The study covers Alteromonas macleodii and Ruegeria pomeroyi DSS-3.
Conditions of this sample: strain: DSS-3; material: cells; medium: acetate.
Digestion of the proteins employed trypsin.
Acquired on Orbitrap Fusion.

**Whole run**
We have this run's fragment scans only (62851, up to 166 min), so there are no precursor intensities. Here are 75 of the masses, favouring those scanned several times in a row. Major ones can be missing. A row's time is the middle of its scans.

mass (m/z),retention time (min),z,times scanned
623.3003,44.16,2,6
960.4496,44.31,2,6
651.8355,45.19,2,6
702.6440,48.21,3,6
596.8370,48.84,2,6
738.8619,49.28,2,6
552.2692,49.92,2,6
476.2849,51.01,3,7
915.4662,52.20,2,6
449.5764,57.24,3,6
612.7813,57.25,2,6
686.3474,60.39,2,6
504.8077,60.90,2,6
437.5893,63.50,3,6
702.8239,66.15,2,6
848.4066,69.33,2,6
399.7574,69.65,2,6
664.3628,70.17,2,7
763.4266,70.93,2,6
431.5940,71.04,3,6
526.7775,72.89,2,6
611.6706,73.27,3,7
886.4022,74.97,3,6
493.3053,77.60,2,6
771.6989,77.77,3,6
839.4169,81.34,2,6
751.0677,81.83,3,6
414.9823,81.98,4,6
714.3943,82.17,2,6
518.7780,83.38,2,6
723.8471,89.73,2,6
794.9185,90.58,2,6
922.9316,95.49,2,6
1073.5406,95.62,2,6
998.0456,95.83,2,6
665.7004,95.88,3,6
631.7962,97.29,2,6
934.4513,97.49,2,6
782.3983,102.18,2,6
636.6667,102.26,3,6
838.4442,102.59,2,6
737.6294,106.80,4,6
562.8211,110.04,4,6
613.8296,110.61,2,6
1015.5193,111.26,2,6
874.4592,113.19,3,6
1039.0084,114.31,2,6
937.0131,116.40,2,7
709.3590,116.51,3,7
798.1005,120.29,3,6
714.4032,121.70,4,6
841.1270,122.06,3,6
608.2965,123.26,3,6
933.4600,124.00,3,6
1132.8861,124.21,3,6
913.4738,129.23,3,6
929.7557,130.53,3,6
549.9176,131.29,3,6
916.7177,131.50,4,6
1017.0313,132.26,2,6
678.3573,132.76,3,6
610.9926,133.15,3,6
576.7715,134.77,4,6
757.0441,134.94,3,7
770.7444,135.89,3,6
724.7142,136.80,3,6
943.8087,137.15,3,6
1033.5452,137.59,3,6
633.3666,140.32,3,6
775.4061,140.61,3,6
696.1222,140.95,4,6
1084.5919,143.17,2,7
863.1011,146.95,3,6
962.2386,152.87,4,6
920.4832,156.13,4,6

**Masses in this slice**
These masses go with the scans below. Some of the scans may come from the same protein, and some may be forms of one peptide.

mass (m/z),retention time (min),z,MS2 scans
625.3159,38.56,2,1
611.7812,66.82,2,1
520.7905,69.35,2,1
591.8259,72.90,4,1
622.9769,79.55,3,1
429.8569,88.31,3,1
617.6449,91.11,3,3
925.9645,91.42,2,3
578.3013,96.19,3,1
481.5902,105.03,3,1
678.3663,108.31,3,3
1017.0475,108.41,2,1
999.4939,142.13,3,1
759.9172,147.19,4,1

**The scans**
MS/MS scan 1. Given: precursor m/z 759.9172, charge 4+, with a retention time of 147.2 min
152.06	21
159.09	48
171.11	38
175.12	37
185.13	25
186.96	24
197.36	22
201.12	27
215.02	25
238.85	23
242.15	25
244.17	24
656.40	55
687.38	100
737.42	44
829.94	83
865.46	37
Possible identities: no peptide assigned

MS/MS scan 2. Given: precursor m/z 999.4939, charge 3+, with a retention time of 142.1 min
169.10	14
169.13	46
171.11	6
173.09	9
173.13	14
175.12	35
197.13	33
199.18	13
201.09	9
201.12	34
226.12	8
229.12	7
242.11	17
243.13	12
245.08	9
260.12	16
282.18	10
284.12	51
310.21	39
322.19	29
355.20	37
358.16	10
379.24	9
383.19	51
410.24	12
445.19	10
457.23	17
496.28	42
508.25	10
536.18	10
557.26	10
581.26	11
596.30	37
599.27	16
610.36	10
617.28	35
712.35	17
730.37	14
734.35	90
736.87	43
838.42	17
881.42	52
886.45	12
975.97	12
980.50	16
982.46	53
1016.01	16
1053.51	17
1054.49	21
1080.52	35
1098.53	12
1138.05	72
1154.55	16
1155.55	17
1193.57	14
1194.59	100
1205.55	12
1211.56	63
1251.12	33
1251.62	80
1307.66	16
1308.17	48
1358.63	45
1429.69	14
Possible identities: {"TASIEDIPALQADLEAFGTATFPEGEFR": 0.90}
Peak assignments:
| m/z | ion |
|---|---|
| 175.12 | y1+ |
| 322.19 | y2+ |
| 226.12 | y3++ |
| 508.25 | y4+ |
| 734.35 | y6+ |
| 881.42 | y7+ |
| 982.46 | y8+ |
| 1053.51 | y9+ |
| 1154.55 | y10+ |
| 1211.56 | y11+ |
| 1358.63 | y12+ |
| 1429.69 | y13+ |
| 173.09 | b2+ |
| 260.12 | b3+ |
| 617.28 | b6+ |
| 730.37 | b7+ |
| 1193.57 | y11-H2O+ |
| 242.11 | b3-H2O+ |
| 355.20 | b4-H2O+ |
| 599.27 | b6-H2O+ |
| 712.35 | b7-H2O+ |
| 1307.66 | b13-H2O+ |
| 282.18 | IPA internal |
| 284.12 | PEG internal |
| 358.16 | IED internal |
| 410.24 | PALQ internal |
| 445.19 | SIED internal |
| 596.30 | PALQAD internal |
| 1155.55 | y10+ iso1 |

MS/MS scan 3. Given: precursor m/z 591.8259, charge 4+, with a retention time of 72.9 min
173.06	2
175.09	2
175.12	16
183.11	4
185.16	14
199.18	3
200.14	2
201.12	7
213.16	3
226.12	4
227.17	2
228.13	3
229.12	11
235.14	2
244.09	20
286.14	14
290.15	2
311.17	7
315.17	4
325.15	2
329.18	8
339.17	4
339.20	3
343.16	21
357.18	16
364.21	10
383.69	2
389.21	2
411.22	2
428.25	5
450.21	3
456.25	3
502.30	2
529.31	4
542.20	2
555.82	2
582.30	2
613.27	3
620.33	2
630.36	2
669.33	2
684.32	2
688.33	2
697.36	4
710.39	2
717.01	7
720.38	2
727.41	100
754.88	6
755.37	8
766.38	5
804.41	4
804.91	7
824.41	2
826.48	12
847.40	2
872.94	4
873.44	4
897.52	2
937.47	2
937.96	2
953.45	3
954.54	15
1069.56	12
Possible identities: no peptide assigned

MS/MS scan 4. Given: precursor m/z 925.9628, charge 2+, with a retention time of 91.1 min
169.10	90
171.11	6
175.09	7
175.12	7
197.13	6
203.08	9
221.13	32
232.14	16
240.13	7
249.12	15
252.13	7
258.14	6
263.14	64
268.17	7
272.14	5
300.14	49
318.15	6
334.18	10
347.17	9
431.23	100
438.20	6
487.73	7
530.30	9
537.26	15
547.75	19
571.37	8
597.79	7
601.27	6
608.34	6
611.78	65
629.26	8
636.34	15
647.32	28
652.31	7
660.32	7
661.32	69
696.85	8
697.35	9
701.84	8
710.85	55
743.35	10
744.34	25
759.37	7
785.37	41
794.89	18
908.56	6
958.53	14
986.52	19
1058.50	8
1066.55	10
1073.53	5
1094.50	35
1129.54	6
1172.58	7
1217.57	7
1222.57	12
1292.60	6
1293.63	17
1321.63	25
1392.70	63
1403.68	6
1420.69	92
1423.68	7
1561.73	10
Possible identities: {"TFADGHRPPDQVVPAML": 0.99}
Peak assignments:
| m/z | ion |
|---|---|
| 263.14 | y2+ |
| 334.18 | y3+ |
| 431.23 | y4+ |
| 530.30 | y5+ |
| 1066.55 | y10+ |
| 249.12 | b2+ |
| 629.26 | b6+ |
| 785.37 | b7+ |
| 1094.50 | b10+ |
| 547.75 | b10++ |
| 1222.57 | b11+ |
| 611.78 | b11++ |
| 1321.63 | b12+ |
| 661.32 | b12++ |
| 1420.69 | b13+ |
| 710.85 | b13++ |
| 759.37 | b14++ |
| 794.89 | b15++ |
| 652.31 | b12-H2O++ |
| 701.84 | b13-H2O++ |
| 221.13 | a2+ |
| 601.27 | a6+ |
| 1293.63 | a12+ |
| 1392.70 | a13+ |
| 169.10 | PA internal |
| 175.09 | AM-CO internal |
| 197.13 | VP internal |
| 203.08 | AM internal |
| 268.17 | VPA internal |
| 300.14 | PAM internal |
| 438.20 | PPDQ internal |
| 537.26 | PPDQV internal |
| 636.34 | PPDQVV internal |

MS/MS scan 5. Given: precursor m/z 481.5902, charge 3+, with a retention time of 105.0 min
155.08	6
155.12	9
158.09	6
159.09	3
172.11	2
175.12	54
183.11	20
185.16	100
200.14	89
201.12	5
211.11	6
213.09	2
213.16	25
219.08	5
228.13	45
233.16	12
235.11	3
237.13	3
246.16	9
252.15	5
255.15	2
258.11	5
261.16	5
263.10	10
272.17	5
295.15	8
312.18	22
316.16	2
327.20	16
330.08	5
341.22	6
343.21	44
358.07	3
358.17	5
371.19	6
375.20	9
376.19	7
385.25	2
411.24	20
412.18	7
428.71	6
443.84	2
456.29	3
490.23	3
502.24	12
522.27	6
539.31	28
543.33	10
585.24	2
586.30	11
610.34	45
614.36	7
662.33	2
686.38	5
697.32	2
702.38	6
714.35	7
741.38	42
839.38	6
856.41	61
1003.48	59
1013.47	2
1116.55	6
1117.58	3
Possible identities: {"VINLFDMAQVHR": 0.99}
Peak assignments:
| m/z | ion |
|---|---|
| 175.12 | y1+ |
| 312.18 | y2+ |
| 411.24 | y3+ |
| 539.31 | y4+ |
| 610.34 | y5+ |
| 741.38 | y6+ |
| 371.19 | y6++ |
| 856.41 | y7+ |
| 428.71 | y7++ |
| 1003.48 | y8+ |
| 502.24 | y8++ |
| 1116.55 | y9+ |
| 213.16 | b2+ |
| 327.20 | b3+ |
| 702.38 | b6+ |
| 158.09 | y1-NH3+ |
| 295.15 | y2-NH3+ |
| 522.27 | y4-NH3+ |
| 839.38 | y7-NH3+ |
| 185.16 | a2+ |
| 200.14 | IN-CO internal |
| 228.13 | IN internal |
| 233.16 | LF-CO internal |
| 235.11 | FD-CO internal |
| 237.13 | VH internal |
| 261.16 | LF internal |
| 263.10 | FD internal |
| 341.22 | INL internal |
| 375.20 | NLF internal |
| 376.19 | LFD internal |
| 490.23 | NLFD internal |

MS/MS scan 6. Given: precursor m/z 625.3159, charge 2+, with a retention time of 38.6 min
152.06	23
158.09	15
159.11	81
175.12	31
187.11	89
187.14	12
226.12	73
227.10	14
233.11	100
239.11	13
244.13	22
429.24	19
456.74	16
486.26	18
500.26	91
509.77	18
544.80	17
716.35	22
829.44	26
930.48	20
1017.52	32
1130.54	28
Possible identities: not identified

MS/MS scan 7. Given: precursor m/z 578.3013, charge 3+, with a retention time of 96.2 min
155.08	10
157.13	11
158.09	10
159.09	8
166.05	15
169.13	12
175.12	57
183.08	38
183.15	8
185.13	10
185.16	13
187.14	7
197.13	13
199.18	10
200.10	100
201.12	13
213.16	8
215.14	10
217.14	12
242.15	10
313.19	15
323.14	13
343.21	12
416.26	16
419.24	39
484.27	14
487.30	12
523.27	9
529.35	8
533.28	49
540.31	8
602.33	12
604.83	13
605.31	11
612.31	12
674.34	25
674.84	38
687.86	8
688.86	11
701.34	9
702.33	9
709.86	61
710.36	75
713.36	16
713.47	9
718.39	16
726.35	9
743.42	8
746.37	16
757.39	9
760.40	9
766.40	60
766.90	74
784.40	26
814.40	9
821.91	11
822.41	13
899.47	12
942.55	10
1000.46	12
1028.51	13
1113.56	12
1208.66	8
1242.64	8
Possible identities: {"AQIAGVSRDDIADMLR as its M+2 isotope": 0.99}
Peak assignments:
| m/z | ion |
|---|---|
| 175.12 | y1+ |
| 419.24 | y3+ |
| 605.31 | y5+ |
| 718.39 | y6+ |
| 674.34 | y12++ |
| 709.86 | y13++ |
| 766.40 | y14++ |
| 200.10 | b2+ |
| 313.19 | b3+ |
| 540.31 | b6+ |
| 158.09 | y1-NH3+ |
| 701.34 | y13-NH3++ |
| 757.39 | y14-H2O++ |
| 821.91 | y15-NH3++ |
| 183.08 | b2-NH3+ |
| 242.15 | IAG internal |
| 343.21 | VSR internal |
| 674.84 | y12++ iso1 |
| 710.36 | y13++ iso1 |
| 766.90 | y14++ iso1 |
| 822.41 | y15-NH3++ iso1 |

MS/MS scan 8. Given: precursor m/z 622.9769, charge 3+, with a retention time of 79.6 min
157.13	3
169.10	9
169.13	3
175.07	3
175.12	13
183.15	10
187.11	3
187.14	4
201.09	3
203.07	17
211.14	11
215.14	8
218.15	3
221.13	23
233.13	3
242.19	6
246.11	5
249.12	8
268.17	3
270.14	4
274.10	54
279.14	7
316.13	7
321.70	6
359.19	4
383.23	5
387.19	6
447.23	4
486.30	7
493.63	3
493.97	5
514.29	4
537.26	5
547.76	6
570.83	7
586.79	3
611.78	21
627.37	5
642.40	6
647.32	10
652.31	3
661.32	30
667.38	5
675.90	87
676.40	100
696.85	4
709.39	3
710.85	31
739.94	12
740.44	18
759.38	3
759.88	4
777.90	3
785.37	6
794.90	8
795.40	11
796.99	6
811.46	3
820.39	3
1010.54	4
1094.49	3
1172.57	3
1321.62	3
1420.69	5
Relative to scan 4, this peptide measures about 16.00 Da heavier. Recurring here: scan 4's b10++, b11++, b12+, b12++, b13+, b13++, b14++ and b15++. Moved by the same mass: scan 4's y2+ to 279.14, y4+ to 447.23.
Possible identities: {"TFADGHRPPDQVVPAM[+15.9949]L": 0.99}
Peak assignments:
| m/z | ion |
|---|---|
| 279.14 | y2+ |
| 447.23 | y4+ |
| 249.12 | b2+ |
| 785.37 | b7+ |
| 1094.49 | b10+ |
| 547.76 | b10++ |
| 611.78 | b11++ |
| 1321.62 | b12+ |
| 661.32 | b12++ |
| 1420.69 | b13+ |
| 710.85 | b13++ |
| 759.38 | b14++ |
| 794.90 | b15++ |
| 215.14 | y2-CH4SO+ |
| 383.23 | y4-CH4SO+ |
| 652.31 | b12-H2O++ |
| 221.13 | a2+ |
| 268.17 | VPA internal |
| 316.13 | PAM[+15.9949] internal |
| 537.26 | PPDQV internal |
| 759.88 | b14++ iso1 |
| 795.40 | b15++ iso1 |
Another precursor seems to contribute: SDALKPLIGAAADRPLTR (3+), giving y1+ 175.12, b2+ 203.07, b3+ 274.10, b4+ 387.19, y4+ 486.30, y5+ 642.40

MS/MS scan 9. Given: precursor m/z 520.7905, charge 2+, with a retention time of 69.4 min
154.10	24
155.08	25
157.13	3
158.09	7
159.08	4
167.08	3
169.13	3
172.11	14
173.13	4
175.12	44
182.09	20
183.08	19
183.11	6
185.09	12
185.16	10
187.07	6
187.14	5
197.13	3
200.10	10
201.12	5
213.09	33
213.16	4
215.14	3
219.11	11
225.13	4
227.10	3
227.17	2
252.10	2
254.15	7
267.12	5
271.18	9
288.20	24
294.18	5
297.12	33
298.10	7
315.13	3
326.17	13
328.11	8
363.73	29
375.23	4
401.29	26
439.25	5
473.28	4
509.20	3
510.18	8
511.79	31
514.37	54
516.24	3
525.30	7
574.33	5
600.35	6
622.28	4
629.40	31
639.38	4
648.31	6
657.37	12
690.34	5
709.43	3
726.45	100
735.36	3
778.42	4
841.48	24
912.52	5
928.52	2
Possible identities: {"QADPDLIIR": 0.99}
Peak assignments:
| m/z | ion |
|---|---|
| 175.12 | y1+ |
| 288.20 | y2+ |
| 401.29 | y3+ |
| 514.37 | y4+ |
| 629.40 | y5+ |
| 726.45 | y6+ |
| 363.73 | y6++ |
| 841.48 | y7+ |
| 912.52 | y8+ |
| 200.10 | b2+ |
| 315.13 | b3+ |
| 158.09 | y1-NH3+ |
| 271.18 | y2-NH3+ |
| 709.43 | y6-NH3+ |
| 182.09 | b2-H2O+ |
| 183.08 | b2-NH3+ |
| 297.12 | b3-H2O+ |
| 509.20 | b5-H2O+ |
| 510.18 | b5-NH3+ |
| 622.28 | b6-H2O+ |
| 172.11 | a2+ |
| 511.79 | precursor-H2O++ |
| 159.08 | AD-CO internal |
| 185.09 | DP-CO internal |
| 187.07 | AD internal |
| 213.09 | DP internal |
| 227.17 | LI internal |
| 326.17 | PDL internal |
| 328.11 | DPD internal |
| 439.25 | PDLI internal |

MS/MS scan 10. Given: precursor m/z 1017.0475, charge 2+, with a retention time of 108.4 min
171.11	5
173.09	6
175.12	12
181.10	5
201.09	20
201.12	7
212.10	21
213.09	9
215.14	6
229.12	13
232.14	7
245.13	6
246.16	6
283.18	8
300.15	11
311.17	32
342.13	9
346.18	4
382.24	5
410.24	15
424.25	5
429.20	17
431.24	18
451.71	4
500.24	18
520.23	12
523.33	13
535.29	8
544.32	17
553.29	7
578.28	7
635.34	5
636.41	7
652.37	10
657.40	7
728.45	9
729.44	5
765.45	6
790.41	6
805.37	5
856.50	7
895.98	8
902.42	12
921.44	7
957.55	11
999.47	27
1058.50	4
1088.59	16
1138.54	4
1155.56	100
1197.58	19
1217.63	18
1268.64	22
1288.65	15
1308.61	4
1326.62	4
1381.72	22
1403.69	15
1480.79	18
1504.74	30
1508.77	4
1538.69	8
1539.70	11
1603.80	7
Possible identities: {"ELPNVVLLPHMGSATLEGR": 0.99}
Peak assignments:
| m/z | ion |
|---|---|
| 175.12 | y1+ |
| 232.14 | y2+ |
| 790.41 | y8+ |
| 921.44 | y9+ |
| 1058.50 | y10+ |
| 1155.56 | y11+ |
| 578.28 | y11++ |
| 1268.64 | y12+ |
| 1381.72 | y13+ |
| 1480.79 | y14+ |
| 895.98 | y17++ |
| 553.29 | b5+ |
| 652.37 | b6+ |
| 765.45 | b7+ |
| 535.29 | b5-H2O+ |
| 635.34 | b6-NH3+ |
| 215.14 | a2+ |
| 311.17 | PNV internal |
| 410.24 | PNVV internal |
| 424.25 | LPNV internal |
| 523.33 | PNVVL internal |
| 636.41 | PNVVLL internal |
Another precursor seems to contribute: AEVEVTDAEMTQAILGQAR (2+), giving b2+ 201.09, y2+ 246.16, b3+ 300.15, b4+ 429.20, y4+ 431.24, y5+ 544.32, y6+ 657.40, y8+ 856.50, y9+ 957.55, y10+ 1088.59, y11+ 1217.63, y13+ 1403.69, y14+ 1504.74, y15+ 1603.80

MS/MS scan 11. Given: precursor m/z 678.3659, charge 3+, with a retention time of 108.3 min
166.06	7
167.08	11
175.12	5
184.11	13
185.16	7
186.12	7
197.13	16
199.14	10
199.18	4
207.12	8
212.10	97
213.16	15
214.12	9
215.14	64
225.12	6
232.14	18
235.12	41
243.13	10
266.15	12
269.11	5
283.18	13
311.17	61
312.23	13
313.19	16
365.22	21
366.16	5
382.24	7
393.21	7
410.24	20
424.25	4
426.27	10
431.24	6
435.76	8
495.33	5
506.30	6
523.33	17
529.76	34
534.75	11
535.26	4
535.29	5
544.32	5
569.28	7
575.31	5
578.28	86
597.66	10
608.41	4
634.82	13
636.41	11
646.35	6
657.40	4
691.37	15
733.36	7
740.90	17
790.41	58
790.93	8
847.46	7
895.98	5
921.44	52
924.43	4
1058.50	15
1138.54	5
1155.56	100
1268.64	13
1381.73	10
Same neutral mass as scan 10, at another charge and at about the same time. Shared peaks include that scan's y8+, y9+, y10+, y11+, y11++, y12+, y13+ and y17++.
Possible identities: {"ELPNVVLLPHMGSATLEGR": 0.99}
Peak assignments:
| m/z | ion |
|---|---|
| 175.12 | y1+ |
| 232.14 | y2+ |
| 575.31 | y5+ |
| 646.35 | y6+ |
| 790.41 | y8+ |
| 921.44 | y9+ |
| 1058.50 | y10+ |
| 529.76 | y10++ |
| 1155.56 | y11+ |
| 578.28 | y11++ |
| 1268.64 | y12+ |
| 634.82 | y12++ |
| 1381.73 | y13+ |
| 691.37 | y13++ |
| 740.90 | y14++ |
| 847.46 | y16++ |
| 895.98 | y17++ |
| 597.66 | y17+++ |
| 243.13 | b2+ |
| 1138.54 | y11-NH3+ |
| 569.28 | y11-H2O++ |
| 225.12 | b2-H2O+ |
| 535.29 | b5-H2O+ |
| 215.14 | a2+ |
| 184.11 | PN-CO internal |
| 185.16 | VL-CO internal |
| 186.12 | NV-CO internal |
| 199.14 | VV internal |
| 207.12 | PH-CO internal |
| 212.10 | PN internal |
| 213.16 | VL internal |
| 214.12 | NV internal |
| 235.12 | PH internal |
| 269.11 | HM internal |
| 311.17 | PNV internal |
| 312.23 | VVL internal |
| 313.19 | NVV internal |
| 366.16 | PHM internal |
| 410.24 | PNVV internal |
| 424.25 | LPNV internal |
| 426.27 | NVVL internal |
| 523.33 | PNVVL internal |
| 636.41 | PNVVLL internal |

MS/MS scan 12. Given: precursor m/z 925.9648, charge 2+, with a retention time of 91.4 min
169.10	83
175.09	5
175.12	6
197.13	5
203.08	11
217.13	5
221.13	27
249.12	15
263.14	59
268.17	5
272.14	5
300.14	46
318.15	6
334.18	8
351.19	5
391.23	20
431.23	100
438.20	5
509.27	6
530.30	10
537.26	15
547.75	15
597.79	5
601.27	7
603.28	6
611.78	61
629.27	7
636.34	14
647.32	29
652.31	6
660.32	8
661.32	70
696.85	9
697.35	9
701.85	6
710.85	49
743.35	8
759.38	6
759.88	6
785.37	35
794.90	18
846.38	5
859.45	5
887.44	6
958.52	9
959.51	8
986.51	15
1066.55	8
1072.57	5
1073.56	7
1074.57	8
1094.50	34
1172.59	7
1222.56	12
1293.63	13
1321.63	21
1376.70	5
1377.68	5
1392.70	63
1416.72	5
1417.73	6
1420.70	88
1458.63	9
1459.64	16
The same precursor as scan 4 and at about the same time. Shared peaks include that scan's b13++, b14++, b15++, y2+, y3+, y4+, y5+ and y10+.
Possible identities: {"TFADGHRPPDQVVPAML": 0.99}
Peak assignments:
| m/z | ion |
|---|---|
| 263.14 | y2+ |
| 334.18 | y3+ |
| 431.23 | y4+ |
| 530.30 | y5+ |
| 1066.55 | y10+ |
| 249.12 | b2+ |
| 629.27 | b6+ |
| 785.37 | b7+ |
| 1094.50 | b10+ |
| 547.75 | b10++ |
| 1222.56 | b11+ |
| 611.78 | b11++ |
| 1321.63 | b12+ |
| 661.32 | b12++ |
| 1420.70 | b13+ |
| 710.85 | b13++ |
| 759.38 | b14++ |
| 794.90 | b15++ |
| 652.31 | b12-H2O++ |
| 701.85 | b13-H2O++ |
| 221.13 | a2+ |
| 601.27 | a6+ |
| 1293.63 | a12+ |
| 1392.70 | a13+ |
| 169.10 | PA internal |
| 175.09 | AM-CO internal |
| 197.13 | VP internal |
| 203.08 | AM internal |
| 268.17 | VPA internal |
| 300.14 | PAM internal |
| 351.19 | GHR internal |
| 438.20 | PPDQ internal |
| 537.26 | PPDQV internal |
| 636.34 | PPDQVV internal |
| 759.88 | b14++ iso1 |

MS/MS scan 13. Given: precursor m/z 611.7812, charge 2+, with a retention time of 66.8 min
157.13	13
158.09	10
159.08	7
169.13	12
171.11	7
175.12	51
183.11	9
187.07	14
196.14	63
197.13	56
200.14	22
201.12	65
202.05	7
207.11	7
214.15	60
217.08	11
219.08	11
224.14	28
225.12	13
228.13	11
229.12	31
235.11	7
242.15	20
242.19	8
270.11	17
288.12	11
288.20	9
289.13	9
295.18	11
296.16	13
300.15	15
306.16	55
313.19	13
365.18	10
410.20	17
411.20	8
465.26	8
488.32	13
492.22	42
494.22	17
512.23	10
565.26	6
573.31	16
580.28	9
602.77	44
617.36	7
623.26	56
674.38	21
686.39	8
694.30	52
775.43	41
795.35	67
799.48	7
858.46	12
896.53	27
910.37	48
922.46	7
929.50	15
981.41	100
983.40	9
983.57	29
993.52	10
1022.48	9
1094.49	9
Possible identities: {"QLADTAMGEMR": 0.99}
Peak assignments:
| m/z | ion |
|---|---|
| 175.12 | y1+ |
| 306.16 | y2+ |
| 492.22 | y4+ |
| 623.26 | y5+ |
| 694.30 | y6+ |
| 795.35 | y7+ |
| 910.37 | y8+ |
| 981.41 | y9+ |
| 1094.49 | y10+ |
| 242.15 | b2+ |
| 313.19 | b3+ |
| 158.09 | y1-NH3+ |
| 289.13 | y2-NH3+ |
| 224.14 | b2-H2O+ |
| 225.12 | b2-NH3+ |
| 295.18 | b3-H2O+ |
| 296.16 | b3-NH3+ |
| 410.20 | b4-H2O+ |
| 512.23 | b5-NH3+ |
| 214.15 | a2+ |
| 602.77 | precursor-H2O++ |
| 159.08 | AD-CO internal |
| 187.07 | AD internal |
| 217.08 | DT internal |
| 270.11 | ADT-H2O internal |
| 288.12 | ADT internal |
| 300.15 | LAD internal |

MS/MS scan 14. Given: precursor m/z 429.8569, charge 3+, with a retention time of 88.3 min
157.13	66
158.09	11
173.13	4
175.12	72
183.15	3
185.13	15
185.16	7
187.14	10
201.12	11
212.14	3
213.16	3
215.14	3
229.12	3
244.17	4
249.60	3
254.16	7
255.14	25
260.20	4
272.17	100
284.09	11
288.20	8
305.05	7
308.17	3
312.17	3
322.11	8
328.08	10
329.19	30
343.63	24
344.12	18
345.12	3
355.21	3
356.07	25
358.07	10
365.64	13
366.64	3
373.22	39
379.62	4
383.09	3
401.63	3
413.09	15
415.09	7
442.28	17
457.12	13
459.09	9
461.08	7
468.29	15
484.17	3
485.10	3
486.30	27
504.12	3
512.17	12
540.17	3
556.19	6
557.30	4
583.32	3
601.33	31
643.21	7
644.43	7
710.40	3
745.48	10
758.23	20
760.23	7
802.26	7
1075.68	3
Possible identities: no reliable match

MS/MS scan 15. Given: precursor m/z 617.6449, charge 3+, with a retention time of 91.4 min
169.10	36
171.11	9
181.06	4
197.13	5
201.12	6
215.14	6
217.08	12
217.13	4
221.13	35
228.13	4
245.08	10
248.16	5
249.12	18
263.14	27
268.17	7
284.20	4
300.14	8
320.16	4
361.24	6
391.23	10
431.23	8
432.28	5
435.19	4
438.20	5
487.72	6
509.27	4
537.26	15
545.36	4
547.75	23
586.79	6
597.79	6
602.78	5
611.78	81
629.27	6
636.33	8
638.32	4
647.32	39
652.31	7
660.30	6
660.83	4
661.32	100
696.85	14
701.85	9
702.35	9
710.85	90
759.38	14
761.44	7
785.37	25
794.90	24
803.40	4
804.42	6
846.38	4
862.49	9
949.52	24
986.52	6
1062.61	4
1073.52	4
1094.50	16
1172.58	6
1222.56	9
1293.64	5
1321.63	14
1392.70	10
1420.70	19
Same neutral mass as scan 4, in a different charge state and at about the same time. The peaks in common include that scan's b12+, b12++, b13+, b13++, b14++, b15++, y2+ and y4+.
Possible identities: {"TFADGHRPPDQVVPAML": 0.99}
Peak assignments:
| m/z | ion |
|---|---|
| 263.14 | y2+ |
| 431.23 | y4+ |
| 249.12 | b2+ |
| 320.16 | b3+ |
| 435.19 | b4+ |
| 629.27 | b6+ |
| 785.37 | b7+ |
| 1094.50 | b10+ |
| 547.75 | b10++ |
| 1222.56 | b11+ |
| 611.78 | b11++ |
| 1321.63 | b12+ |
| 661.32 | b12++ |
| 1420.70 | b13+ |
| 710.85 | b13++ |
| 759.38 | b14++ |
| 794.90 | b15++ |
| 602.78 | b11-H2O++ |
| 652.31 | b12-H2O++ |
| 701.85 | b13-H2O++ |
| 221.13 | a2+ |
| 1293.64 | a12+ |
| 1392.70 | a13+ |
| 169.10 | PA internal |
| 197.13 | VP internal |
| 228.13 | QV internal |
| 268.17 | VPA internal |
| 300.14 | PAM internal |
| 438.20 | PPDQ internal |
| 636.33 | PPDQVV internal |
| 702.35 | b13-H2O++ iso1 |

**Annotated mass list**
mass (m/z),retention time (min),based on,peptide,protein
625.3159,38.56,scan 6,unassigned,-
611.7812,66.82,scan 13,QLADTAMGEMR,"Transporter, AcrB/AcrD/AcrF family (Q5LUY1)"
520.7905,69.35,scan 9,QADPDLIIR,"Transporter, AcrB/AcrD/AcrF family (Q5LUY1)"
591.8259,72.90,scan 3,unassigned,-
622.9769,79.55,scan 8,TFADGHRPPDQVVPAM[+15.9949]L,D-isomer specific 2-hydroxyacid dehydrogenase family protein (Q5LVR8)
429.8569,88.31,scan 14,unassigned,-
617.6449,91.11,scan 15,TFADGHRPPDQVVPAML,D-isomer specific 2-hydroxyacid dehydrogenase family protein (Q5LVR8)
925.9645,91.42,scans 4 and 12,TFADGHRPPDQVVPAML,D-isomer specific 2-hydroxyacid dehydrogenase family protein (Q5LVR8)
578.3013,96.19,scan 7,AQIAGVSRDDIADMLR as its M+2 isotope,"Transporter, AcrB/AcrD/AcrF family (Q5LUY1)"
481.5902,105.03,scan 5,VINLFDMAQVHR,"Transporter, AcrB/AcrD/AcrF family (Q5LUY1)"
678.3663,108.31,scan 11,ELPNVVLLPHMGSATLEGR,D-isomer specific 2-hydroxyacid dehydrogenase family protein (Q5LVR8)
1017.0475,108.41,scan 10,ELPNVVLLPHMGSATLEGR,D-isomer specific 2-hydroxyacid dehydrogenase family protein (Q5LVR8)
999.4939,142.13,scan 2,TASIEDIPALQADLEAFGTATFPEGEFR,"Transporter, AcrB/AcrD/AcrF family (Q5LUY1)"
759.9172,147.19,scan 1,unassigned,-

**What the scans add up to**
- Scans 2, 5, 7, 9 and 13: 5 peptides of Transporter, AcrB/AcrD/AcrF family (SPO0921, Q5LUY1). These scans cover residues 252-263, 266-274, 619-646, 674-684 and 713-728 of its 1010 residues.
- Scans 4, 8, 10, 11, 12 and 15: 2 peptides of D-isomer specific 2-hydroxyacid dehydrogenase family protein (SPO0632, Q5LVR8). These scans cover residues 281-299 and 312-328 of its 328 residues.